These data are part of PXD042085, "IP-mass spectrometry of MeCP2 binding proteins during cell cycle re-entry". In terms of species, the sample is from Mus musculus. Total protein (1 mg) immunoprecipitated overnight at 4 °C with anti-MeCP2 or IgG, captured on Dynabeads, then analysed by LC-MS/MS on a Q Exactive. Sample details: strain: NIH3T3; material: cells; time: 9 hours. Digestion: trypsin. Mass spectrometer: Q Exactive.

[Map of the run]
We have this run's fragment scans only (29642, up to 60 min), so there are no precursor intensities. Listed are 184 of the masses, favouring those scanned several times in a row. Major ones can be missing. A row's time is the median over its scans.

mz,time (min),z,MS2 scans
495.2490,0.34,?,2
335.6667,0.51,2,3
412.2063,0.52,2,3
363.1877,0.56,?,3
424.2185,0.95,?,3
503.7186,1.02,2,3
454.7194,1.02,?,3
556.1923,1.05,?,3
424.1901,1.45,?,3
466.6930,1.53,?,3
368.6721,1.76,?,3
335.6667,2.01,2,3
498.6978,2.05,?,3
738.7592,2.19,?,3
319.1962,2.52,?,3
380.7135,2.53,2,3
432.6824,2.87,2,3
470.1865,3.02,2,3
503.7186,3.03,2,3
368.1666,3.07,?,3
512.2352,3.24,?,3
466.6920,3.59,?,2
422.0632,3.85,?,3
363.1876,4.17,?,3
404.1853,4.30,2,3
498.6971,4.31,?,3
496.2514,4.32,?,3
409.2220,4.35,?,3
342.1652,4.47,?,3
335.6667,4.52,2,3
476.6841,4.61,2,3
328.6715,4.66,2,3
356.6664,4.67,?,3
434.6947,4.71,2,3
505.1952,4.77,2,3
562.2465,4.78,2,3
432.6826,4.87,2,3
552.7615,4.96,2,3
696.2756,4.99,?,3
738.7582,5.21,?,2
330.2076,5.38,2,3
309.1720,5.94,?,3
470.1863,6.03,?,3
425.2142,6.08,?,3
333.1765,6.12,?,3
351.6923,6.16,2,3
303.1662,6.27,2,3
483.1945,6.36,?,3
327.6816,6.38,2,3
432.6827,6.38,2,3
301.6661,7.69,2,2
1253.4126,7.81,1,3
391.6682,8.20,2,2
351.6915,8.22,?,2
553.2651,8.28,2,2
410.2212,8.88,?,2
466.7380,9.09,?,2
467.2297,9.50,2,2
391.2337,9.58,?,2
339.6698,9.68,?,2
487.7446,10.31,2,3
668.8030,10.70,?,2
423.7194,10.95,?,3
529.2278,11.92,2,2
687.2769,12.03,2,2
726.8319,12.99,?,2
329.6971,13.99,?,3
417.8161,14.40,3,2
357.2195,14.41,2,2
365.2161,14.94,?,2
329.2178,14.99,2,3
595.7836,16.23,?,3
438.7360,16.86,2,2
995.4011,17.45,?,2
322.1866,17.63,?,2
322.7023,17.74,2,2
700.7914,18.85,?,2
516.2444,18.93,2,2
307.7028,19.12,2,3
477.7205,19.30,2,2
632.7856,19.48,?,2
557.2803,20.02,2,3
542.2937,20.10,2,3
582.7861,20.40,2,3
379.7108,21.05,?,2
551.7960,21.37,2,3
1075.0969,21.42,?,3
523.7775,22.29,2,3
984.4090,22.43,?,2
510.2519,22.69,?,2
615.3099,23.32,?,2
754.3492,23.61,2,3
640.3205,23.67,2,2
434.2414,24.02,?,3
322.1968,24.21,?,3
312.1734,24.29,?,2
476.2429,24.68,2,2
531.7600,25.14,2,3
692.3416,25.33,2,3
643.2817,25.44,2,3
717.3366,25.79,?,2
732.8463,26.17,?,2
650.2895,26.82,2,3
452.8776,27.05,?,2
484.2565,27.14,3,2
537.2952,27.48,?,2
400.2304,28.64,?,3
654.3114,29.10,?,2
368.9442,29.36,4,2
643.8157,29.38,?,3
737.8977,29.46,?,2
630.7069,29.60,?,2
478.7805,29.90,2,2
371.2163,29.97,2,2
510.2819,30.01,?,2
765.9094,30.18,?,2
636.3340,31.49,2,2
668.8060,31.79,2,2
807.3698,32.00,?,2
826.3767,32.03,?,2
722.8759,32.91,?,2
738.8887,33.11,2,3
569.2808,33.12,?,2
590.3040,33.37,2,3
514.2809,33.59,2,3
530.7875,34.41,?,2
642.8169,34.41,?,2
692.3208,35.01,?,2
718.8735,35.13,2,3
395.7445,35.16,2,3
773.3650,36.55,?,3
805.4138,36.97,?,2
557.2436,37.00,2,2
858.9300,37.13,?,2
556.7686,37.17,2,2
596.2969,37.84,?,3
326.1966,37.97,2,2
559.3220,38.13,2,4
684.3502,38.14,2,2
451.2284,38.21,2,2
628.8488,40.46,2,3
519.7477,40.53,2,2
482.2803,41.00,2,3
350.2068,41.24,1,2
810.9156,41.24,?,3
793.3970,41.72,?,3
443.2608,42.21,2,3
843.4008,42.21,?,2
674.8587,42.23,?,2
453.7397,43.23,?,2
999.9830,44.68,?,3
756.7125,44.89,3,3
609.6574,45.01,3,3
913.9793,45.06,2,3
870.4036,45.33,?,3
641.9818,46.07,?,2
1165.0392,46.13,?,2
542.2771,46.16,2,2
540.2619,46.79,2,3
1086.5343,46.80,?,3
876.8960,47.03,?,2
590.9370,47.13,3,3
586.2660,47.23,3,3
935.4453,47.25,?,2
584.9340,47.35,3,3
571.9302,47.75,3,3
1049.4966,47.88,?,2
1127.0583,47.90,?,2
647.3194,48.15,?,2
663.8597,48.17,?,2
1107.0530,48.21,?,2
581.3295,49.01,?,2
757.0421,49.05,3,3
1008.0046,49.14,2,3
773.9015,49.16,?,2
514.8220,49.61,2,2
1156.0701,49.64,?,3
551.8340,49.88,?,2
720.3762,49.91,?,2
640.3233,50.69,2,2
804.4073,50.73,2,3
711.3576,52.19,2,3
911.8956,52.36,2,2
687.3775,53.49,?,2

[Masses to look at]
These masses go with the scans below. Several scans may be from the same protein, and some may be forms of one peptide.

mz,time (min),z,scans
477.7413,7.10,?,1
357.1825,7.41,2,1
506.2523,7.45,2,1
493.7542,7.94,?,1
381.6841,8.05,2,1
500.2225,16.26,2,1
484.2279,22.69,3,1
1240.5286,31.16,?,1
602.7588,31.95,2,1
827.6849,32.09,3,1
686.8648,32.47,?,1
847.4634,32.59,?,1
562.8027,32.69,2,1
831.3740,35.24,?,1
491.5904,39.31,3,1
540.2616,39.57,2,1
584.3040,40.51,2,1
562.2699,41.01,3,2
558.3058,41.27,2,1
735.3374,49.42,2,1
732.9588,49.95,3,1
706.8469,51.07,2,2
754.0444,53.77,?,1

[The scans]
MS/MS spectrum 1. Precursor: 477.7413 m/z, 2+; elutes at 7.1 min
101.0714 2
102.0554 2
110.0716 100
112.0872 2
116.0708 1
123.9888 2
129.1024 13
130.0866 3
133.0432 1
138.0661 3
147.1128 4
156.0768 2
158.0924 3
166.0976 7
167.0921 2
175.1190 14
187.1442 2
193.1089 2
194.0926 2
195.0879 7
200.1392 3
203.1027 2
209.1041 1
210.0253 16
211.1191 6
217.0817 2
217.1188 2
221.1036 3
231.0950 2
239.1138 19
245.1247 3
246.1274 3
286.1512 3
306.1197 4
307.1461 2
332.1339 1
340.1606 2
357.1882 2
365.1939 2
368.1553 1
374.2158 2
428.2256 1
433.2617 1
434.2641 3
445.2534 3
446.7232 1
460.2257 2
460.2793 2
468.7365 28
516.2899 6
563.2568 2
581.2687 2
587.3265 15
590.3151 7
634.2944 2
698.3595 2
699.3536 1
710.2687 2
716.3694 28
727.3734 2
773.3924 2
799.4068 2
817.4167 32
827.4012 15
Marked peaks: y1 at 175.1190 | y3 at 374.2158 | y4 at 445.2534 | y5 at 516.2899 | y6 at 587.3265 | y7 at 716.3694 | y8 at 817.4167 | b2 at 239.1138 | b3 at 368.1553 | b6 at 581.2687 | y1-NH3 at 158.0924 | y2-NH3 at 286.1512 | y3-NH3 at 357.1882 | y4-NH3 at 428.2256 | y7-H2O at 698.3595 | y8-H2O at 799.4068 | b2-H2O at 221.1036 | b6-H2O at 563.2568 | b7-H2O at 634.2944 | a2 at 211.1191 | a3 at 340.1606 | precursor-H2O++ at 468.7365 | immonium Q at 101.0714 | immonium E at 102.0554 | immonium H at 110.0716 | immonium R-NH3 at 112.0872
Possible identities:
#1 HTEAAAAQR [0.99]
From: Heterogeneous nuclear ribonucleoprotein D0 (Hnrnpd, Q60668)

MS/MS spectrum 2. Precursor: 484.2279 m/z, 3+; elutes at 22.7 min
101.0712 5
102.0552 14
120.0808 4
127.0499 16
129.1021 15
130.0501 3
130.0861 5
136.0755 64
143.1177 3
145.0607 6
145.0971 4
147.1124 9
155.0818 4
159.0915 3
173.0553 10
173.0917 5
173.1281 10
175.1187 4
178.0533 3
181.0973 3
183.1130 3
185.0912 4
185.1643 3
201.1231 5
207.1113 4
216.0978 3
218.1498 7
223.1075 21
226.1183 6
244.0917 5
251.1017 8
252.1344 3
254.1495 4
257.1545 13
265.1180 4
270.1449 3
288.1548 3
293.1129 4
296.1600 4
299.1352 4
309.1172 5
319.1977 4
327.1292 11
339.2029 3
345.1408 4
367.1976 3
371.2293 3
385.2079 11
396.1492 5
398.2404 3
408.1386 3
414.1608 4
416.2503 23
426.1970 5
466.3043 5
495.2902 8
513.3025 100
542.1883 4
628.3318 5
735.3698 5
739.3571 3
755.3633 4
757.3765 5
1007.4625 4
Marked peaks: y1 at 147.1124 | y2 at 218.1498 | y3 at 319.1977 | y4 at 416.2503 | y5 at 513.3025 | y5++ at 257.1545 | y6 at 628.3318 | y7 at 757.3765 | y9 at 1007.4625 | b2 at 173.0553 | b3 at 244.0917 | b4 at 345.1408 | y1-H2O at 129.1021 | y1-NH3 at 130.0861 | y2-NH3 at 201.1231 | y4-H2O at 398.2404 | y5-H2O at 495.2902 | y7-H2O at 739.3571 | b4-H2O at 327.1292 | b5-H2O at 426.1970 | a2 at 145.0607 | a3 at 216.0978 | int AT-CO at 145.0971 | int AT-H2O at 155.0818 | int AT at 173.0917 | int SY-CO at 223.1075 | int SY at 251.1017 | int PTA-H2O at 252.1344 | int YE-CO at 265.1180 | int PTA at 270.1449 | int TVS at 288.1548 | int YE at 293.1129 | int PPT at 296.1600 | int PPTA at 367.1976 | int YED at 408.1386 | immonium E at 102.0552 | immonium Y at 136.0755
Possible identities:
#1 GDATVSYEDPPTAK [0.99]
From: RNA-binding protein EWS (Ewsr1, Q61545)

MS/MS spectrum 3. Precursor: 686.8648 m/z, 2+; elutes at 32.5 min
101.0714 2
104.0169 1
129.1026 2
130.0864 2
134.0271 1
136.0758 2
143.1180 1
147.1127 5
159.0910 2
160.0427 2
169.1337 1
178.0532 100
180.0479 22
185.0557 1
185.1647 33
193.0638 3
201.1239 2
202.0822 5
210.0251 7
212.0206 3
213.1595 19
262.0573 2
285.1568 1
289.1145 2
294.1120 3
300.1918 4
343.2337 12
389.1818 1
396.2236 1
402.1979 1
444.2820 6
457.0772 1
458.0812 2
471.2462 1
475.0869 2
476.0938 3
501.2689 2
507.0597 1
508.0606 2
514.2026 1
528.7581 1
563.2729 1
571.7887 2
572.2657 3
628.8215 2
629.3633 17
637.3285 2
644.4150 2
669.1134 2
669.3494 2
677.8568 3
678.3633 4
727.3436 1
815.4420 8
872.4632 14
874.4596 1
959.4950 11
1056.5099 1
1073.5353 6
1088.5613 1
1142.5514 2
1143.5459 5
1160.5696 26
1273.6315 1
Marked peaks: y1 at 147.1127 | y3 at 343.2337 | y4 at 444.2820 | y6 at 629.3633 | y7 at 815.4420 | y8 at 872.4632 | y9 at 959.4950 | y10 at 1073.5353 | y11 at 1160.5696 | y12++ at 637.3285 | b2 at 213.1595 | b3 at 300.1918 | b5 at 501.2689 | y1-H2O at 129.1026 | y1-NH3 at 130.0864 | y9-H2O++ at 471.2462 | y10-NH3 at 1056.5099 | y10-NH3++ at 528.7581 | y11-H2O at 1142.5514 | y11-NH3 at 1143.5459 | y11-H2O++ at 571.7887 | y12-NH3++ at 628.8215 | b4-H2O at 396.2236 | b7-NH3 at 727.3436 | a2 at 185.1647 | precursor-H2O++ at 677.8568 | int LS at 201.1239 | int SN at 202.0822 | int SNS at 289.1145 | int LSNS at 402.1979 | immonium Q at 101.0714 | immonium W at 159.0910 | precursor-H2O++ isotope at 678.3633
Possible identities:
#1 VLSNSGWGQTPVK [0.99]
From: Trinucleotide repeat-containing gene 6C protein (Tnrc6c, Q3UHC0)

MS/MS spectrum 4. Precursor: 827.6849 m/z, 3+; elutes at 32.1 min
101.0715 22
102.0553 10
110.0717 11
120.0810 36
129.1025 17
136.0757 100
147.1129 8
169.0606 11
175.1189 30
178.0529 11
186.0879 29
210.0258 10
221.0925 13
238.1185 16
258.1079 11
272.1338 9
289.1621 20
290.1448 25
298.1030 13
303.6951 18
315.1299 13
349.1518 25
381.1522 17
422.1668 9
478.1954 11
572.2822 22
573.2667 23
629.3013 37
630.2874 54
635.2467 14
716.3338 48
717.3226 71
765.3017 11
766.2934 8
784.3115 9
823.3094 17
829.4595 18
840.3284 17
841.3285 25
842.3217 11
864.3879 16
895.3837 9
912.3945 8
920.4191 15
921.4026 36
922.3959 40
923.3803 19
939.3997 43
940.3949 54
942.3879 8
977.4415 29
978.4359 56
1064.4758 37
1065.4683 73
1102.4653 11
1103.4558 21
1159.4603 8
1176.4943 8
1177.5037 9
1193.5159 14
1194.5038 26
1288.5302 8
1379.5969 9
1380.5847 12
Marked peaks: y1 at 175.1189 | y2 at 289.1621 | y4++ at 238.1185 | y5 at 572.2822 | y6 at 629.3013 | y7 at 716.3338 | y9 at 920.4191 | y10 at 977.4415 | y11 at 1064.4758 | y12 at 1193.5159 | y14 at 1379.5969 | b3 at 381.1522 | b8 at 840.3284 | b9 at 939.3997 | b10 at 1102.4653 | b12 at 1288.5302 | y2-NH3 at 272.1338 | y12-NH3 at 1176.4943 | b6-NH3 at 635.2467 | b7-H2O at 765.3017 | b7-NH3 at 766.2934 | b8-NH3 at 823.3094 | b9-H2O at 921.4026 | a1 at 101.0715 | int YG at 221.0925 | int SGGF at 349.1518 | immonium E at 102.0553 | immonium H at 110.0717 | immonium F at 120.0810 | immonium Y at 136.0757 | y12-NH3 isotope at 1177.5037
Possible identities:
#1 QDHPSSMGVYGQ[Deamidated]ESGGFSGPGENR [0.60]
#2 QDHPSSMGVYGQESGGFSGPGEN[Deamidated]R [0.25]
#3 something unlisted [0.15]
From: RNA-binding protein EWS (Ewsr1, Q61545)

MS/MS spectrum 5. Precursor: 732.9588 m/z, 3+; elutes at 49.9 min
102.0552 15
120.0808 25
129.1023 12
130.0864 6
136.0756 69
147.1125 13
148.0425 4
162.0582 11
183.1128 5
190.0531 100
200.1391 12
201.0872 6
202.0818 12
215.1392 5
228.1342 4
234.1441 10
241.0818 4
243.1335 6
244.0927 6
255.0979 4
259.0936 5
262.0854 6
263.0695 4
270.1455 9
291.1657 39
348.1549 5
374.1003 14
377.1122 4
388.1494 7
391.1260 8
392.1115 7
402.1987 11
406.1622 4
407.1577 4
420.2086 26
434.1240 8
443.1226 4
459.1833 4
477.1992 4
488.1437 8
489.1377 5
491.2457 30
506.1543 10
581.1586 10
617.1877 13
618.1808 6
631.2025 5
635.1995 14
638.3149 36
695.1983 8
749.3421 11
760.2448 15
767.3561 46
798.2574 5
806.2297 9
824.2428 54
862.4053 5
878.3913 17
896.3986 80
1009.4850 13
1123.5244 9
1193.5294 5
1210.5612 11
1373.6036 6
Marked peaks: y1 at 147.1125 | y2 at 234.1441 | y3 at 291.1657 | y4 at 420.2086 | y5 at 491.2457 | y6 at 638.3149 | y7 at 767.3561 | y8 at 896.3986 | y9 at 1009.4850 | y10 at 1123.5244 | y11 at 1210.5612 | b1 at 190.0531 | b3 at 434.1240 | b4 at 581.1586 | b5 at 695.1983 | b6 at 824.2428 | y1-H2O at 129.1023 | y1-NH3 at 130.0864 | y4-H2O at 402.1987 | y7-H2O at 749.3421 | y8-H2O at 878.3913 | y11-NH3 at 1193.5294 | b2-CH4SO at 255.0979 | b5-CH4SO at 631.2025 | b6-CH4SO at 760.2448 | b6-H2O at 806.2297 | a1 at 162.0582 | int NI-CO at 200.1391 | int AE at 201.0872 | int SN at 202.0818 | int IE-CO at 215.1392 | int NI at 228.1342 | int EE-H2O at 241.0818 | int IE at 243.1335 | int NE at 244.0927 | int EE at 259.0936 | int M[Oxidation]N at 262.0854 | int DM[Oxidation] at 263.0695 | int EFA at 348.1549 | int EDM[Oxidation]-H2O at 374.1003 | int DM[Oxidation]N at 377.1122 | int EEF-H2O at 388.1494 | int M[Oxidation]NE at 391.1260 | int EDM[Oxidation] at 392.1115 | int EEF at 406.1622 | int NEY at 407.1577 | int EEFA at 477.1992 | int EDM[Oxidation]N at 506.1543 | immonium E at 102.0552 | immonium F at 120.0808 | immonium Y at 136.0756
Possible identities:
#1 [Acetyl]-M[Oxidation]EDM[Oxidation]NEYSNIEEFAEGSK [0.99]
From: Heterogeneous nuclear ribonucleoprotein D-like (Hnrnpdl, Q9Z130)

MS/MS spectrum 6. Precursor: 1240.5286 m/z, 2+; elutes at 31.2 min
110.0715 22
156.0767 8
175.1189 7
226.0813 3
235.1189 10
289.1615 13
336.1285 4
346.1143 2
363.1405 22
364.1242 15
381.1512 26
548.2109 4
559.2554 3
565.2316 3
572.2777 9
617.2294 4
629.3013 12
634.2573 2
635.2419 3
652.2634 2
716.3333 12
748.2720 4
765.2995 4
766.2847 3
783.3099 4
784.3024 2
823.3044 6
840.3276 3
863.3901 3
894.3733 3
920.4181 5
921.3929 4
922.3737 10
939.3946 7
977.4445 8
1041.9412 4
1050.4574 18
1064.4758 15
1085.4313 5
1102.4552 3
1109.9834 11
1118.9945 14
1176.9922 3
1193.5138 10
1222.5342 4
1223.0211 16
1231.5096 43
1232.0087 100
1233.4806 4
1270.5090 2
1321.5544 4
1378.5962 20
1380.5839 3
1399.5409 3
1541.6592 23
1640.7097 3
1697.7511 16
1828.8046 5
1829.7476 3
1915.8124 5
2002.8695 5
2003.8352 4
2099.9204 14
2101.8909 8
Marked peaks: y1 at 175.1189 | y2 at 289.1615 | y5 at 572.2777 | y6 at 629.3013 | y7 at 716.3333 | y8 at 863.3901 | y9 at 920.4181 | y10 at 977.4445 | y11 at 1064.4758 | y12 at 1193.5138 | y13 at 1321.5544 | y14 at 1378.5962 | y15 at 1541.6592 | y16 at 1640.7097 | y17 at 1697.7511 | y18 at 1828.8046 | y19 at 1915.8124 | y20 at 2002.8695 | y21 at 2099.9204 | y21++ at 1050.4574 | y22++ at 1118.9945 | b3 at 381.1512 | b5 at 565.2316 | b6 at 652.2634 | b7 at 783.3099 | b8 at 840.3276 | b9 at 939.3946 | b10 at 1102.4552 | y21-NH3++ at 1041.9412 | y22-H2O++ at 1109.9834 | b2-H2O at 226.0813 | b3-H2O at 363.1405 | b3-NH3 at 364.1242 | b5-NH3 at 548.2109 | b6-H2O at 634.2573 | b6-NH3 at 635.2419 | b7-H2O at 765.2995 | b7-NH3 at 766.2847 | b8-NH3 at 823.3044 | b9-H2O at 921.3929 | b9-NH3 at 922.3737 | b10-NH3 at 1085.4313 | b12-NH3 at 1270.5090 | b13-NH3 at 1399.5409 | precursor-H2O++ at 1231.5096 | precursor-NH3++ at 1232.0087 | int HP at 235.1189 | int PSSMGV at 559.2554 | immonium H at 110.0715
Possible identities:
#1 QDHPSSMGVYGQESGGFSGPGENR [0.99]
From: RNA-binding protein EWS (Ewsr1, Q61545)

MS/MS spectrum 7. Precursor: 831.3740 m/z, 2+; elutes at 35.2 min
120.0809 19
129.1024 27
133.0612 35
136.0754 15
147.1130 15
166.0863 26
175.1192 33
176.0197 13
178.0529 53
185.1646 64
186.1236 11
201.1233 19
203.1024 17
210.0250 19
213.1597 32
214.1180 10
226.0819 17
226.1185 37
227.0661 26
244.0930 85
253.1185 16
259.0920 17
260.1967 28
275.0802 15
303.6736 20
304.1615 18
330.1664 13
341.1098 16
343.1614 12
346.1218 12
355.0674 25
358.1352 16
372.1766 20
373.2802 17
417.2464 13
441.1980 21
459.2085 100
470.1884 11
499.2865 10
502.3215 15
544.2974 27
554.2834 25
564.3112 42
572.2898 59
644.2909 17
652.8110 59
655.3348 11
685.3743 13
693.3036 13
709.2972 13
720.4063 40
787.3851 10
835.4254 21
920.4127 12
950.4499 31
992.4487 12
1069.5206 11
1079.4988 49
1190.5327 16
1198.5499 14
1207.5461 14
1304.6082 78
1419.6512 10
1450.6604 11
Marked peaks: y1 at 175.1192 | y2 at 304.1615 | y3 at 417.2464 | y4 at 564.3112 | y6 at 720.4063 | y7 at 835.4254 | y8 at 950.4499 | y9 at 1079.4988 | y10 at 1207.5461 | y11 at 1304.6082 | y11++ at 652.8110 | b2 at 244.0930 | b3 at 358.1352 | y10-NH3 at 1190.5327 | y11-NH3++ at 644.2909 | b2-H2O at 226.0819 | b2-NH3 at 227.0661 | b3-NH3 at 341.1098 | int PQED at 470.1884 | immonium F at 120.0809
Possible identities:
#1 DQNPQEDDGVFIER [0.99]
From: E3 ubiquitin-protein ligase TRIM56 (Trim56, Q80VI1)

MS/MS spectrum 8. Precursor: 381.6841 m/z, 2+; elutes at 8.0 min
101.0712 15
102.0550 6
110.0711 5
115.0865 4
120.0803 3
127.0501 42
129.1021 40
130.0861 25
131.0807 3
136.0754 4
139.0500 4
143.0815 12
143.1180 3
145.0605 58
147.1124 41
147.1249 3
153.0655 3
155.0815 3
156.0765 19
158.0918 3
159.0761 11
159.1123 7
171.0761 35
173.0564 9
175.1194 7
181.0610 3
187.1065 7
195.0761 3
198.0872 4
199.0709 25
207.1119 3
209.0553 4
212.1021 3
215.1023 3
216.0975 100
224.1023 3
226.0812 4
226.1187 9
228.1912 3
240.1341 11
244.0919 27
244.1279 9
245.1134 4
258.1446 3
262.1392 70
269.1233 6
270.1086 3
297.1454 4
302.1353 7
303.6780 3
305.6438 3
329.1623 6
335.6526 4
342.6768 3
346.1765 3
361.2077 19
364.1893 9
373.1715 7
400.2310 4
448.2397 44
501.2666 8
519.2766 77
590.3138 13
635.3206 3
Marked peaks: y1 at 147.1124 | y2 at 262.1392 | y3 at 361.2077 | y4 at 448.2397 | y5 at 519.2766 | y6 at 590.3138 | b1 at 173.0564 | b2 at 244.0919 | y1-H2O at 129.1021 | y1-NH3 at 130.0861 | y2-H2O at 244.1279 | y2-NH3 at 245.1134 | y5-H2O at 501.2666 | b2-H2O at 226.0812 | a1 at 145.0605 | a2 at 216.0975 | precursor-NH3++ at 373.1715 | int AA-CO at 115.0865 | int AS-CO at 131.0807 | int AA at 143.0815 | int AS at 159.0761 | int SV-CO at 159.1123 | int SV at 187.1065 | int VD at 215.1023 | int ASV-H2O at 240.1341 | int ASV at 258.1446 | int SVD at 302.1353
Possible identities:
#1 [Carbamidomethyl]-DAASVDK [0.75]
#2 D[Carbamidomethyl]AASVDK [0.10]
From: Heterogeneous nuclear ribonucleoprotein D-like (Hnrnpdl, Q9Z130)

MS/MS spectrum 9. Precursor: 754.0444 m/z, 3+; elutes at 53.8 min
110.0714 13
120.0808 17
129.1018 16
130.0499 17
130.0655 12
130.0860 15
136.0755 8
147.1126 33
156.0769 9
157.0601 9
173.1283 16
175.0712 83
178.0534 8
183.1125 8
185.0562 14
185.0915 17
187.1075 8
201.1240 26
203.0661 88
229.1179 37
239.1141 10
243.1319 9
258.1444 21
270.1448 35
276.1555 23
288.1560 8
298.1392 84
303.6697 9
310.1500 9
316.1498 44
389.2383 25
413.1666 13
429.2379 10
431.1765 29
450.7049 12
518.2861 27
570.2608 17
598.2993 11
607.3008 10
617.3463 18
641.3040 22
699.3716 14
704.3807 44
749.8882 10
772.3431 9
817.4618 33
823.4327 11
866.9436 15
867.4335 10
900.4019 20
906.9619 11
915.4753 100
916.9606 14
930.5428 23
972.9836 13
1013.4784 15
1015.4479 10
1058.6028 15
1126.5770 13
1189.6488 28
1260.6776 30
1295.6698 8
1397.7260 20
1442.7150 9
Marked peaks: y1 at 147.1126 | y2 at 276.1555 | y3 at 389.2383 | y4 at 518.2861 | y5 at 617.3463 | y6 at 704.3807 | y7 at 817.4618 | y8 at 930.5428 | y9 at 1058.6028 | y10 at 1189.6488 | y11 at 1260.6776 | y12 at 1397.7260 | y12++ at 699.3716 | y13++ at 749.8882 | y14++ at 823.4327 | y15++ at 866.9436 | y16++ at 915.4753 | y17++ at 972.9836 | b2 at 203.0661 | b3 at 316.1498 | b4 at 431.1765 | y1-H2O at 129.1018 | y1-NH3 at 130.0860 | y2-H2O at 258.1444 | y2-NH3++ at 130.0655 | y16-NH3++ at 906.9619 | b2-H2O at 185.0562 | b3-H2O at 298.1392 | b4-H2O at 413.1666 | a2 at 175.0712 | a3 at 288.1560 | int SL-CO at 173.1283 | int SL-H2O at 183.1125 | int PS at 185.0915 | int SV at 187.1075 | int SL at 201.1240 | int LD at 229.1179 | int TH at 239.1141 | int EI at 243.1319 | int THA at 310.1500 | int PSFTHA at 641.3040 | immonium H at 110.0714 | immonium F at 120.0808
Possible identities:
#1 DSLDPSFTHAMQLLSVEIEK [0.99]
From: KH domain-containing, RNA-binding, signal transduction-associated protein 1 (Khdrbs1, Q60749)

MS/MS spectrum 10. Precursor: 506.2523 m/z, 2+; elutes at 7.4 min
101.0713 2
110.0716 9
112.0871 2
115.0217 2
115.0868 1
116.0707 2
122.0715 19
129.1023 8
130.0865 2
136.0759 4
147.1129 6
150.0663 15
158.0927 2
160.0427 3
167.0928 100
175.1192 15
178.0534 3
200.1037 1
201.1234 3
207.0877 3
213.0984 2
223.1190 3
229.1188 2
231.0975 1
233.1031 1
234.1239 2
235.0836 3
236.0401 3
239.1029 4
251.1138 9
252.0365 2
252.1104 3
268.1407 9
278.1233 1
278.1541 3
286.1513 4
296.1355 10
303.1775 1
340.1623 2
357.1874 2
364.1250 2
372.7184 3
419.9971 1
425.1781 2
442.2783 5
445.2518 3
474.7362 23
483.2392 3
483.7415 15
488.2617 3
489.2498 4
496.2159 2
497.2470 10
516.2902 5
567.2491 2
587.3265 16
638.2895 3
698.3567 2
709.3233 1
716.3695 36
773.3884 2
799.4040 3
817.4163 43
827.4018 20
Against scan 1, this peptide measures about 57.02 Da heavier. Recurring here: scan 1's y1, y4, y5, y6, y7 and y8. Shifted by that mass: scan 1's b2 to 296.1355, b3 to 425.1781, b6 to 638.2895.
Marked peaks: y1 at 175.1192 | y2 at 303.1775 | y4 at 445.2518 | y5 at 516.2902 | y6 at 587.3265 | y7 at 716.3695 | y8 at 817.4163 | b2 at 296.1355 | b3 at 425.1781 | b4 at 496.2159 | b5 at 567.2491 | b6 at 638.2895 | b7 at 709.3233 | y1-NH3 at 158.0927 | y2-NH3 at 286.1513 | y3-NH3 at 357.1874 | y7-H2O at 698.3567 | y8-H2O at 799.4040 | b2-H2O at 278.1233 | a1 at 167.0928 | a2 at 268.1407 | precursor-H2O++ at 497.2470 | int AQ at 200.1037 | int TE at 231.0975 | immonium Q at 101.0713 | immonium H at 110.0716 | immonium R-NH3 at 112.0871
Possible identities:
#1 H[Carbamidomethyl]TEAAAAQR [0.70]
#2 [Carbamidomethyl]-HTEAAAAQR [0.20]
From: Heterogeneous nuclear ribonucleoprotein D0 (Hnrnpd, Q60668)

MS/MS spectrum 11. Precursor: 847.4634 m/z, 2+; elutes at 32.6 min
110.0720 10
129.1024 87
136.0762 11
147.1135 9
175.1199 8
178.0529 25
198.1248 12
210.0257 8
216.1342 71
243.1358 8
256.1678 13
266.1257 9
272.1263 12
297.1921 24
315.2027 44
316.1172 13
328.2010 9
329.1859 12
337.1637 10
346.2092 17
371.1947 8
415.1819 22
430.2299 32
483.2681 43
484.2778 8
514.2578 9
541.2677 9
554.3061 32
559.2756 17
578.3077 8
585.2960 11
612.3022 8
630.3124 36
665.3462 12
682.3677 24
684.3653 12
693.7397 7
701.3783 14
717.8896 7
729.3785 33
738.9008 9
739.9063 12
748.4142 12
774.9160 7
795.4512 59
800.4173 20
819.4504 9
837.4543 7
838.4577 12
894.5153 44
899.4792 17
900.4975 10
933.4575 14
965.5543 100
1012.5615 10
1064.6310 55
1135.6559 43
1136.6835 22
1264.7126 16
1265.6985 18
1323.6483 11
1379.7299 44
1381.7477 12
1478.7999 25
Marked peaks: y1 at 147.1135 | y3 at 346.2092 | y4 at 483.2681 | y5 at 554.3061 | y6 at 682.3677 | y7 at 795.4512 | y8 at 894.5153 | y9 at 965.5543 | y10 at 1064.6310 | y11 at 1135.6559 | y12 at 1264.7126 | y13 at 1379.7299 | y14 at 1478.7999 | y14++ at 739.9063 | b2 at 216.1342 | b3 at 315.2027 | b4 at 430.2299 | b5 at 559.2756 | b6 at 630.3124 | b7 at 729.3785 | b8 at 800.4173 | b9 at 899.4792 | b10 at 1012.5615 | b14++ at 738.9008 | y1-H2O at 129.1024 | y3-H2O at 328.2010 | y3-NH3 at 329.1859 | y6-NH3 at 665.3462 | b2-H2O at 198.1248 | b3-H2O at 297.1921 | b5-H2O at 541.2677 | b6-H2O at 612.3022 | precursor-H2O++ at 838.4577 | int HQ at 266.1257 | int DEA at 316.1172 | int QAH at 337.1637 | int EAVA at 371.1947 | int VDEA at 415.1819 | immonium H at 110.0720
Possible identities:
#1 SKVDEAVAVLQAHQAK [0.99]
From: Polyadenylate-binding protein 1 (Pabpc1, P29341)

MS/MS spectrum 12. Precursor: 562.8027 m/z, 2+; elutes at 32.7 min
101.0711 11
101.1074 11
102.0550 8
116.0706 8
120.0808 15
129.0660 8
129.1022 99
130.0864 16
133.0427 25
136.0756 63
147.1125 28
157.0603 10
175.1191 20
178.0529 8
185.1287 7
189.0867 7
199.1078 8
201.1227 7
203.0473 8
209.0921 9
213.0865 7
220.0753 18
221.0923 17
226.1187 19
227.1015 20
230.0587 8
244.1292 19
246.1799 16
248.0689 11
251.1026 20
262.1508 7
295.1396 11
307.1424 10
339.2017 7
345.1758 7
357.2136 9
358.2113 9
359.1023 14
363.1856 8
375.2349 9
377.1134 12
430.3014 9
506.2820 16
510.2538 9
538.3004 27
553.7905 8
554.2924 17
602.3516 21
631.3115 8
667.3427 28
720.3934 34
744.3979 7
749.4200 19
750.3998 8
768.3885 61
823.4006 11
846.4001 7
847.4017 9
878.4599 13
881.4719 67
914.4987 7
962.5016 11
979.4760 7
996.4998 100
Marked peaks: y1 at 175.1191 | y2 at 262.1508 | y3 at 375.2349 | y4 at 538.3004 | y5 at 667.3427 | y6 at 768.3885 | y7 at 881.4719 | y8 at 996.4998 | b2 at 244.1292 | b3 at 357.2136 | y3-NH3 at 358.2113 | y8-NH3 at 979.4760 | b2-H2O at 226.1187 | b2-NH3 at 227.1015 | b3-H2O at 339.2017 | a1 at 101.1074 | precursor-H2O++ at 553.7905 | precursor-NH3++ at 554.2924 | int LS at 201.1227 | immonium E at 102.0550 | immonium Y at 136.0756
Possible identities:
#1 KDLTEYLSR [0.99]
From: Heterogeneous nuclear ribonucleoprotein D-like (Hnrnpdl, Q9Z130)

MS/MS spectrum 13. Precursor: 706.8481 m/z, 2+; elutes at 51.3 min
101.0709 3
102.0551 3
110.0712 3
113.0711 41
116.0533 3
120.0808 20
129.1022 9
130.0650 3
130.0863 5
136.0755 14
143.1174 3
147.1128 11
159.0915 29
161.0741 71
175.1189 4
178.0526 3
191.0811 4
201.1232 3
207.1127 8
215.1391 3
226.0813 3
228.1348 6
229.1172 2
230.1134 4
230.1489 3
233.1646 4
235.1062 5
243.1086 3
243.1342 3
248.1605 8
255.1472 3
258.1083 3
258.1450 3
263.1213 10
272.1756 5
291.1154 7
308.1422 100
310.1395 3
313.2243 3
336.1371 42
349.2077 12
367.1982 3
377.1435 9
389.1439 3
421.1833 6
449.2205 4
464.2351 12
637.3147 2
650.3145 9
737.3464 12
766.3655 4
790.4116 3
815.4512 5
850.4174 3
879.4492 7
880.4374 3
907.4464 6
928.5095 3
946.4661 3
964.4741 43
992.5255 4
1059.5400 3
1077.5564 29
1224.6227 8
Marked peaks: y1 at 147.1128 | y2 at 248.1605 | y3 at 349.2077 | y4 at 464.2351 | y5 at 650.3145 | y6 at 737.3464 | y8 at 907.4464 | y9 at 964.4741 | y10 at 1077.5564 | y11 at 1224.6227 | b2 at 336.1371 | b3 at 449.2205 | y1-H2O at 129.1022 | y1-NH3 at 130.0863 | y2-H2O at 230.1489 | y9-H2O at 946.4661 | y10-H2O at 1059.5400 | a1 at 161.0741 | a2 at 308.1422 | int LS at 201.1232 | int IGG at 228.1348 | int GLS at 258.1450 | int SWD at 389.1439 | immonium F at 120.0808 | immonium W at 159.0915
Possible identities:
#1 [Carbamidomethyl]-MFIGGLSWDTTK [0.65]
#2 M[Carbamidomethyl]FIGGLSWDTTK [0.25]
From: Heterogeneous nuclear ribonucleoprotein D0 (Hnrnpd, Q60668)

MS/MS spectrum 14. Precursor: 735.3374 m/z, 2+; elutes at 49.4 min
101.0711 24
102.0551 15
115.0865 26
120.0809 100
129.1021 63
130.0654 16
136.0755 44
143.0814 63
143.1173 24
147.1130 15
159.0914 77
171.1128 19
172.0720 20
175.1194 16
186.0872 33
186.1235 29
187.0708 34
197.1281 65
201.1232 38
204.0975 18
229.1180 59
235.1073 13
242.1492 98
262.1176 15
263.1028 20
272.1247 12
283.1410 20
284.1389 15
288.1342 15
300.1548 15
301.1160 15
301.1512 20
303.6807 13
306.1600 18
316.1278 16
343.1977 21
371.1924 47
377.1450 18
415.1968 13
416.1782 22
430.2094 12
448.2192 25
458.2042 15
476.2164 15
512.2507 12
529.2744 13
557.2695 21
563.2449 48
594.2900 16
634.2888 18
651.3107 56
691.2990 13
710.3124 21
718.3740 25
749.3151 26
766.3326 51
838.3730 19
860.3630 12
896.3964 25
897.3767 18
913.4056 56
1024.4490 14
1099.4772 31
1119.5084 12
Marked peaks: y2 at 204.0975 | y5 at 594.2900 | y6 at 651.3107 | y7 at 766.3326 | y8 at 913.4056 | y9 at 1099.4772 | b2 at 143.0814 | b3 at 242.1492 | b4 at 371.1924 | b5 at 557.2695 | b10 at 1119.5084 | y2-H2O at 186.0872 | y2-NH3 at 187.0708 | y6-NH3 at 634.2888 | y7-NH3 at 749.3151 | y12-NH3++ at 691.2990 | a2 at 115.0865 | a4 at 343.1977 | a5 at 529.2744 | int AV-CO at 143.1173 | int AV at 171.1128 | int GK at 186.1235 | int VE-CO at 201.1232 | int VE at 229.1180 | int FD-CO at 235.1073 | int FD at 263.1028 | int EW-CO at 288.1342 | int AVE at 300.1548 | int DGK at 301.1512 | int EW at 316.1278 | int VEW at 415.1968 | int DGKD at 416.1782 | int FDGK at 448.2192 | immonium Q at 101.0711 | immonium E at 102.0551 | immonium F at 120.0809 | immonium W at 159.0914
Possible identities:
#1 AAVEWFDGKDFQG [0.99]
From: RNA-binding protein EWS (Ewsr1, Q61545)

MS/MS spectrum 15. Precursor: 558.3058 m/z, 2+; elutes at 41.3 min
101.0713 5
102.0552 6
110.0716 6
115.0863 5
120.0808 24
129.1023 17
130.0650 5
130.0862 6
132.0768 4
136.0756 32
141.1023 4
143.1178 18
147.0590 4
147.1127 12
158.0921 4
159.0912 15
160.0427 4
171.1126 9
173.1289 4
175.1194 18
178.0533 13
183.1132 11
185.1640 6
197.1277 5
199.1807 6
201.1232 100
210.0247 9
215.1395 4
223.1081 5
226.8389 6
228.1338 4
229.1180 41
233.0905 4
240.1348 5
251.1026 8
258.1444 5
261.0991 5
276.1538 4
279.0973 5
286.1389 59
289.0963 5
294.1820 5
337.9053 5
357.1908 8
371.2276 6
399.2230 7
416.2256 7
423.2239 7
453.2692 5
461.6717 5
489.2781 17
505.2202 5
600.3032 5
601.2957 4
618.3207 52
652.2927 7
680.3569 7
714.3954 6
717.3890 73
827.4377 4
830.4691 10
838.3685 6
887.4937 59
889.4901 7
Marked peaks: y1 at 175.1194 | y4 at 489.2781 | y5 at 618.3207 | y6 at 717.3890 | y7 at 830.4691 | y8 at 887.4937 | b2 at 229.1180 | b3 at 286.1389 | b4 at 399.2230 | y1-NH3 at 158.0921 | y5-H2O at 600.3032 | y5-NH3 at 601.2957 | a2 at 201.1232 | a3 at 258.1444 | a4 at 371.2276 | int LG-CO at 143.1178 | int LG at 171.1126 | immonium E at 102.0552
Possible identities:
#1 DLGLVENSIR [0.99]
From: NFX1-type zinc finger-containing protein 1 (Znfx1, Q8R151)

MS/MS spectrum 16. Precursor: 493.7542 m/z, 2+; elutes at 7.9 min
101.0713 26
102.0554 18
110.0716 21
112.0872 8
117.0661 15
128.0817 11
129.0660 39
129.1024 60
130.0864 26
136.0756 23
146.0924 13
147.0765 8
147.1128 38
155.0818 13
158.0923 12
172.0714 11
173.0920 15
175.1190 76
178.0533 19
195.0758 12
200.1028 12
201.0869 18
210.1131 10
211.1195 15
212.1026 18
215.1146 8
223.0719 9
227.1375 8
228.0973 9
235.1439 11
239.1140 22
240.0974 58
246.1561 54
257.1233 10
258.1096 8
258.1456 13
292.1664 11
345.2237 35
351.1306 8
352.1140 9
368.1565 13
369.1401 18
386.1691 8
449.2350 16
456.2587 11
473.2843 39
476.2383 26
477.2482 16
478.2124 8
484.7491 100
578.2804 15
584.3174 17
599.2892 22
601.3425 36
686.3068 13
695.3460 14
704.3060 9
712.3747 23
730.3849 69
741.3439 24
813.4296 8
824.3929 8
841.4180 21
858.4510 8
Marked peaks: y1 at 175.1190 | y2 at 246.1561 | y3 at 345.2237 | y4 at 473.2843 | y5 at 601.3425 | y6 at 730.3849 | y7 at 858.4510 | b2 at 257.1233 | b3 at 386.1691 | b6 at 741.3439 | y1-NH3 at 158.0923 | y4-NH3 at 456.2587 | y5-NH3 at 584.3174 | y6-H2O at 712.3747 | y7-NH3 at 841.4180 | b2-H2O at 239.1140 | b2-NH3 at 240.0974 | b3-H2O at 368.1565 | b3-NH3 at 369.1401 | a1 at 101.0713 | precursor-H2O++ at 484.7491 | int QE at 258.1096 | immonium E at 102.0554 | immonium R-NH3 at 112.0872
Possible identities:
#1 QQEQQVAR [0.99]
From: Trinucleotide repeat-containing gene 6C protein (Tnrc6c, Q3UHC0)

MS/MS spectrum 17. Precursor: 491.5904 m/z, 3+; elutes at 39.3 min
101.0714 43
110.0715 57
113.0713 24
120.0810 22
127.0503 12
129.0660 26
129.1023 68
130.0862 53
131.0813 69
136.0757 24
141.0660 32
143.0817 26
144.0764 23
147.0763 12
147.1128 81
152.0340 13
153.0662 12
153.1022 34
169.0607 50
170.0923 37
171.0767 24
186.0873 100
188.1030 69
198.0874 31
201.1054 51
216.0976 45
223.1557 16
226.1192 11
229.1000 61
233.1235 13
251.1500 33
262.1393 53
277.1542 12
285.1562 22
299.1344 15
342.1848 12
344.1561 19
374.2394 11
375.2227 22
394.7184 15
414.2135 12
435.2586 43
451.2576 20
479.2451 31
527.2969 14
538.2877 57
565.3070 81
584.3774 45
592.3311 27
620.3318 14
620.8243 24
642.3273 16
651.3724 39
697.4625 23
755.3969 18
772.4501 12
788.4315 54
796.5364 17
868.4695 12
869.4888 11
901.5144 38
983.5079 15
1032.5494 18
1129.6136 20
Marked peaks: y1 at 147.1128 | y2 at 262.1393 | y3 at 375.2227 | y4 at 538.2877 | y5 at 651.3724 | y6 at 788.4315 | y6++ at 394.7184 | y7 at 901.5144 | y7++ at 451.2576 | y8 at 1032.5494 | y9 at 1129.6136 | y9++ at 565.3070 | b2 at 216.0976 | b3 at 344.1561 | y1-H2O at 129.1023 | y1-NH3 at 130.0862 | y10-H2O++ at 620.3318 | y10-NH3++ at 620.8243 | b2-H2O at 198.0874 | a1 at 131.0813 | a2 at 188.1030 | int GQ at 186.0873 | int PM-CO at 201.1054 | int IH-CO at 223.1557 | int QP at 226.1192 | int PM at 229.1000 | int IH at 251.1500 | int IY at 277.1542 | int PMI at 342.1848 | int HIY at 414.2135 | int PMIH at 479.2451 | int IHIY at 527.2969 | int PMIHI at 592.3311 | immonium Q at 101.0714 | immonium H at 110.0715 | immonium Y at 136.0757
Possible identities:
#1 [Carbamidomethyl]-TGQPMIHIYLDK [0.70]
#2 something unlisted [0.30]
From: RNA-binding protein EWS (Ewsr1, Q61545), if the peptide is right

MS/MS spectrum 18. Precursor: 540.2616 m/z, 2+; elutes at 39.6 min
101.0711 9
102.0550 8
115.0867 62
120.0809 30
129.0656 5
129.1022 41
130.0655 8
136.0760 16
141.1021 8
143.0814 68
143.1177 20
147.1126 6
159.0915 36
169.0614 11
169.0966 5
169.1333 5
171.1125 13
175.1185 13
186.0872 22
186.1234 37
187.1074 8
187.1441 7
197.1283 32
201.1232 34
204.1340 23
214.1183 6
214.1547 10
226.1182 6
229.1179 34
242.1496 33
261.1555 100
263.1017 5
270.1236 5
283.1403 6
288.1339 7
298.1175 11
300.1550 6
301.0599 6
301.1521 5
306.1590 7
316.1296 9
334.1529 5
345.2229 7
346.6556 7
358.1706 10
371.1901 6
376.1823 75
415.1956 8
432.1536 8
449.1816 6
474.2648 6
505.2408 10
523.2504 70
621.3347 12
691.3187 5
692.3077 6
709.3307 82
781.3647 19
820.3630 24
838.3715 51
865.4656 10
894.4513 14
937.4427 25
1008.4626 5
Compared with scan 14, the neutral mass is about 390.15 Da lighter. Shared peaks include that scan's b2, b3 and b4. Shifted by that mass: scan 14's y5 to 204.1340 (y2 here), y7 to 376.1823 (y3 here), y8 to 523.2504 (y4 here), y9 to 709.3307 (y5 here).
Marked peaks: y1 at 147.1126 | y2 at 204.1340 | y3 at 376.1823 | y4 at 523.2504 | y5 at 709.3307 | y6 at 838.3715 | y7 at 937.4427 | b2 at 143.0814 | b3 at 242.1496 | b4 at 371.1901 | y1-H2O at 129.1022 | y2-H2O at 186.1234 | y2-NH3 at 187.1074 | y3-H2O at 358.1706 | y4-H2O at 505.2408 | y5-H2O at 691.3187 | y5-NH3 at 692.3077 | y5-NH3++ at 346.6556 | y6-H2O at 820.3630 | a2 at 115.0867 | a3 at 214.1547 | int AV-CO at 143.1177 | int AV at 171.1125 | int VE-CO at 201.1232 | int VE at 229.1179 | int EW-CO at 288.1339 | int EW-H2O at 298.1175 | int AVE at 300.1550 | int WF-CO at 306.1590 | int EW at 316.1296 | int WF at 334.1529 | int VEW at 415.1956 | immonium E at 102.0550 | immonium F at 120.0809 | immonium W at 159.0915
Possible identities:
#1 AAVEWFD[Carbamidomethyl]GK [0.65]
#2 AAVEWFDGK[Carbamidomethyl] [0.10]
#3 something unlisted [0.25]
From: RNA-binding protein EWS (Ewsr1, Q61545), if the peptide is right

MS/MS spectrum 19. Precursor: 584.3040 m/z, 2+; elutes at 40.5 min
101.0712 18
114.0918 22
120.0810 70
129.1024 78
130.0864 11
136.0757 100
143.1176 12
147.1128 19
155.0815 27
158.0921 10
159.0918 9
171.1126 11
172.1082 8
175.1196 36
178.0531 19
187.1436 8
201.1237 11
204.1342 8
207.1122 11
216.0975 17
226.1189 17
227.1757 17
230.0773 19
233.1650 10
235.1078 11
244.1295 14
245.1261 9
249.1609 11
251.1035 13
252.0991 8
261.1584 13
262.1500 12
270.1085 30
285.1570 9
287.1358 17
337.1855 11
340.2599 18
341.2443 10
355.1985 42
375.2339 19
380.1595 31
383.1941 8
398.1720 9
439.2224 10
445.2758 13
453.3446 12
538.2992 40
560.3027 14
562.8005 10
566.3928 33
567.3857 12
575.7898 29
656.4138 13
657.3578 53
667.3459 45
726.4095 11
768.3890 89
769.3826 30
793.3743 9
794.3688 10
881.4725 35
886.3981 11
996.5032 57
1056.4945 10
Compared with scan 12, the neutral mass is about 43.00 Da heavier. Shared peaks include that scan's y1, y2, y3, y4, y5, y6, y7 and y8. Shifted by that mass: scan 12's b2 to 287.1358.
Marked peaks: y1 at 175.1196 | y2 at 262.1500 | y3 at 375.2339 | y4 at 538.2992 | y5 at 667.3459 | y6 at 768.3890 | y7 at 881.4725 | y8 at 996.5032 | b1 at 172.1082 | b2 at 287.1358 | b6 at 793.3743 | y1-NH3 at 158.0921 | y2-NH3 at 245.1261 | b2-NH3 at 270.1085 | b3-NH3 at 383.1941 | precursor-NH3++ at 575.7898 | immonium Y at 136.0757
Possible identities:
#1 [Carbamyl]-KDLTEYLSR [0.90]
From: Heterogeneous nuclear ribonucleoprotein D-like (Hnrnpdl, Q9Z130)

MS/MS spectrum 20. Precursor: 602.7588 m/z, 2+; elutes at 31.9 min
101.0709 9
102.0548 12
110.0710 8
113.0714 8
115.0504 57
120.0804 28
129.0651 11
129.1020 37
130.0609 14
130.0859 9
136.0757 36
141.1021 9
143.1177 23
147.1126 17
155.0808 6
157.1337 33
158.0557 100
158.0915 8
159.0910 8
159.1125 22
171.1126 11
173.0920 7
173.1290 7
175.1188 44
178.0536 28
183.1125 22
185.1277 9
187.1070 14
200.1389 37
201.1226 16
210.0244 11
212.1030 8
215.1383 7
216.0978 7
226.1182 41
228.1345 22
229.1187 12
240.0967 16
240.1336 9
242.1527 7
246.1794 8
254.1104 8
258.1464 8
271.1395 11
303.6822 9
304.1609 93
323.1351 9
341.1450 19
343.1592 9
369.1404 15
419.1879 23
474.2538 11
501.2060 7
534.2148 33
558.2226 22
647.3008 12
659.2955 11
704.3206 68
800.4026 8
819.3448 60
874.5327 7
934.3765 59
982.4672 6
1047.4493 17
Marked peaks: y1 at 175.1188 | y2 at 304.1609 | y3 at 419.1879 | y4 at 534.2148 | y5 at 647.3008 | y6 at 704.3206 | y7 at 819.3448 | y8 at 934.3765 | y9 at 1047.4493 | b1 at 158.0557 | b2 at 271.1395 | y1-NH3 at 158.0915 | b2-NH3 at 254.1104 | b3-NH3 at 369.1404 | a1 at 130.0609 | int GI-CO at 143.1177 | int GI at 171.1126 | int LD-CO at 201.1226 | int LD at 229.1187 | immonium E at 102.0548
Possible identities:
#1 [Carbamyl]-NLDDGIDDER [0.90]
From: Polyadenylate-binding protein 1 (Pabpc1, P29341)

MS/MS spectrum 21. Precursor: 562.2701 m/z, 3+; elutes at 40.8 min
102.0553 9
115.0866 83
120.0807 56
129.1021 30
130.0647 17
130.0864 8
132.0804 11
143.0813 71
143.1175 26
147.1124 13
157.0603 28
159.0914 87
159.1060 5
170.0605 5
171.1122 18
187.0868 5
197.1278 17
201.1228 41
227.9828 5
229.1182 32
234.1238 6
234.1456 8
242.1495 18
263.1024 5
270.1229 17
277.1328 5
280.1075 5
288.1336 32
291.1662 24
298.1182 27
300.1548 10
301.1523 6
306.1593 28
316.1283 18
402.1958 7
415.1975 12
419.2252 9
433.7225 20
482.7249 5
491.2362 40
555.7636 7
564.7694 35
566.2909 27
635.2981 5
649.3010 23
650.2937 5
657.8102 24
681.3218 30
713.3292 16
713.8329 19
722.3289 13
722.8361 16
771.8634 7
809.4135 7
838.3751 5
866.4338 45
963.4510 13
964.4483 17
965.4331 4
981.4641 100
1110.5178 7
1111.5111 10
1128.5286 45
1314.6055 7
Compared with scan 14, this peptide measures about 215.13 Da heavier. The peaks in common include that scan's b2 and b3. Shifted by that mass: that scan's y2 to 419.2252 (y4 here), y5 to 809.4135 (y7 here), y6 to 866.4338 (y8 here), y7 to 981.4641 (y9 here), y8 to 1128.5286 (y10 here).
Marked peaks: y1 at 147.1124 | y2 at 234.1456 | y3 at 291.1662 | y4 at 419.2252 | y5 at 566.2909 | y6 at 681.3218 | y7 at 809.4135 | y8 at 866.4338 | y8++ at 433.7225 | y9 at 981.4641 | y9++ at 491.2362 | y10 at 1128.5286 | y10++ at 564.7694 | y11 at 1314.6055 | y11++ at 657.8102 | y12++ at 722.3289 | y13++ at 771.8634 | b2 at 143.0813 | b3 at 242.1495 | y1-H2O at 129.1021 | y1-NH3 at 130.0864 | y4-NH3 at 402.1958 | y9-H2O at 963.4510 | y9-NH3++ at 482.7249 | y10-H2O at 1110.5178 | y10-NH3 at 1111.5111 | y10-H2O++ at 555.7636 | y11-NH3++ at 649.3010 | y12-H2O++ at 713.3292 | a2 at 115.0866 | int AV-CO at 143.1175 | int AV at 171.1122 | int VE-CO at 201.1228 | int VE at 229.1182 | int FD at 263.1024 | int EW-CO at 288.1336 | int EW-H2O at 298.1182 | int AVE at 300.1548 | int DGK at 301.1523 | int EW at 316.1283 | int VEW at 415.1975 | immonium E at 102.0553 | immonium F at 120.0807 | immonium W at 159.0914 | y12-H2O++ isotope at 713.8329 | y12++ isotope at 722.8361
Possible identities:
#1 AAVEWFDGKDFQGSK [0.99]
From: RNA-binding protein EWS (Ewsr1, Q61545)

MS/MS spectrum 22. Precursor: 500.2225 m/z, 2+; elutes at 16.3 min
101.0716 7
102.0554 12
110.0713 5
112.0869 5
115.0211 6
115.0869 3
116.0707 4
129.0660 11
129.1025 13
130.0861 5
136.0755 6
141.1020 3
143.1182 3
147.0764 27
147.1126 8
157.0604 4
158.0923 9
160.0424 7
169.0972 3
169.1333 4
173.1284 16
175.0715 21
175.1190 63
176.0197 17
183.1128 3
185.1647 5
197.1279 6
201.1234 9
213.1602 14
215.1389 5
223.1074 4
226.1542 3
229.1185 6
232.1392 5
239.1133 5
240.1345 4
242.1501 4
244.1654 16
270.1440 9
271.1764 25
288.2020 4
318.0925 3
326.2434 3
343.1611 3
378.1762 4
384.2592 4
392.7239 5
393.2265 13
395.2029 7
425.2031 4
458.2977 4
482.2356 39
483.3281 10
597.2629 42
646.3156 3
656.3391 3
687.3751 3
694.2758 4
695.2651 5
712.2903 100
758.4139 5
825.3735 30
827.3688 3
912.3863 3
Marked peaks: y1 at 175.1190 | y2 at 232.1392 | y3 at 395.2029 | y4 at 482.2356 | y5 at 597.2629 | y6 at 712.2903 | y7 at 825.3735 | b2 at 175.0715 | y1-NH3 at 158.0923 | y3-NH3 at 378.1762 | y6-H2O at 694.2758 | y6-NH3 at 695.2651 | b2-H2O at 157.0604 | b3-H2O at 270.1440 | a2 at 147.0764 | int SI-CO at 173.1284 | int SI-H2O at 183.1128 | int SI at 201.1234 | int ID at 229.1185 | int DDS at 318.0925 | immonium R-NH3 at 112.0869 | immonium Y at 136.0755
Possible identities:
#1 SSIDDSYGR [0.99]
From: Trinucleotide repeat-containing gene 6C protein (Tnrc6c, Q3UHC0)

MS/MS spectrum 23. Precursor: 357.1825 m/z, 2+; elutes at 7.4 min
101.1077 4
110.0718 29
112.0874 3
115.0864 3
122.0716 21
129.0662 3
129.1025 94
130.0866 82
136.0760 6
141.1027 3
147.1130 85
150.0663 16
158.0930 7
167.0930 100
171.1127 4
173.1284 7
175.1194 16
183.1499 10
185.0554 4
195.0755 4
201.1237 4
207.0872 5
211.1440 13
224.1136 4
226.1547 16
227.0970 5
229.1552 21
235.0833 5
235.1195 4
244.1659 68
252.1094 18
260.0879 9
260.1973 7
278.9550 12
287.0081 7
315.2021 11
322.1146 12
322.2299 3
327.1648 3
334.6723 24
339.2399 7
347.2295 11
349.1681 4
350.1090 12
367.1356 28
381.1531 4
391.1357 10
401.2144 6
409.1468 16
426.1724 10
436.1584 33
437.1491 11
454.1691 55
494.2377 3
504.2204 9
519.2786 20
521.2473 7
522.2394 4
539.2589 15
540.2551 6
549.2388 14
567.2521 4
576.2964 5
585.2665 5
Marked peaks: y1 at 147.1130 | y2 at 260.1973 | y5 at 519.2786 | y6 at 576.2964 | b3 at 252.1094 | b5 at 454.1691 | b6 at 567.2521 | y1-H2O at 129.1025 | y1-NH3 at 130.0866 | b5-H2O at 436.1584 | b6-H2O at 549.2388 | a2 at 167.0930 | a3 at 224.1136 | a5 at 426.1724 | a6 at 539.2589 | int GSD at 260.0879 | immonium K at 101.1077 | immonium H at 110.0718
Possible identities:
#1 HGGSDIK [0.90]
From: Dedicator of cytokinesis protein 10 (Dock10, Q8BZN6)

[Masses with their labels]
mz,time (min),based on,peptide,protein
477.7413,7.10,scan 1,HTEAAAAQR,Hnrnpd
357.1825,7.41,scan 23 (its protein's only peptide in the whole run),HGGSDIK,Dock10 (rests on one peptide)
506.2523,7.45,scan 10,H[Carbamidomethyl]TEAAAAQR (site uncertain),Hnrnpd
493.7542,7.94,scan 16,QQEQQVAR,Tnrc6c
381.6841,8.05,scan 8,[Carbamidomethyl]-DAASVDK (site uncertain),Hnrnpdl
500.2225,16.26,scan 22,SSIDDSYGR,Tnrc6c
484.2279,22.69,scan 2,GDATVSYEDPPTAK,Ewsr1
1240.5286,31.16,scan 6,QDHPSSMGVYGQESGGFSGPGENR,Ewsr1
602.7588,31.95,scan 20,[Carbamyl]-NLDDGIDDER,Pabpc1
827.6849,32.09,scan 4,QDHPSSMGVYGQ[Deamidated]ESGGFSGPGENR (site uncertain),Ewsr1
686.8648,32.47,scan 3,VLSNSGWGQTPVK,Tnrc6c
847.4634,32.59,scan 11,SKVDEAVAVLQAHQAK,Pabpc1
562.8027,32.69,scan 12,KDLTEYLSR,Hnrnpdl
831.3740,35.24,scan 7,DQNPQEDDGVFIER,Trim56
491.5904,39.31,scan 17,[Carbamidomethyl]-TGQPMIHIYLDK (uncertain),"Ewsr1, if the peptide is right"
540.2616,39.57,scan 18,AAVEWFD[Carbamidomethyl]GK (uncertain),"Ewsr1, if the peptide is right"
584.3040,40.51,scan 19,[Carbamyl]-KDLTEYLSR,Hnrnpdl
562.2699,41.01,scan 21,AAVEWFDGKDFQGSK,Ewsr1
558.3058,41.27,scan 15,DLGLVENSIR,Znfx1
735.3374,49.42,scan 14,AAVEWFDGKDFQG,Ewsr1
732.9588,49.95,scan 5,[Acetyl]-M[Oxidation]EDM[Oxidation]NEYSNIEEFAEGSK,Hnrnpdl
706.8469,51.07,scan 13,[Carbamidomethyl]-MFIGGLSWDTTK (site uncertain),Hnrnpd
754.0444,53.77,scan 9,DSLDPSFTHAMQLLSVEIEK,Khdrbs1

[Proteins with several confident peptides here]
- Scans 1, 10 and 13: 2 peptides of Heterogeneous nuclear ribonucleoprotein D0 (Hnrnpd, Q60668). These scans cover residues 86-94 and 99-110 of its 355 residues.
- Scans 2, 4, 6, 14 and 21: 4 peptides of RNA-binding protein EWS (Ewsr1, Q61545). These scans cover residues 269-292 and 410-438 of its 655 residues. Scans 17 and 18 may belong here too.
- Scans 3, 16 and 22: 3 peptides of Trinucleotide repeat-containing gene 6C protein (Tnrc6c, Q3UHC0). These scans cover residues 443-455, 1183-1190 and 1338-1346 of its 1690 residues.
- Scans 5, 8, 12 and 19: 3 peptides of Heterogeneous nuclear ribonucleoprotein D-like (Hnrnpdl, Q9Z130). These scans cover residues 1-18, 43-51 and 79-85 of its 301 residues.
- Scans 11 and 20: 2 peptides of Polyadenylate-binding protein 1 (Pabpc1, P29341). These scans cover residues 300-309 and 605-620 of its 636 residues.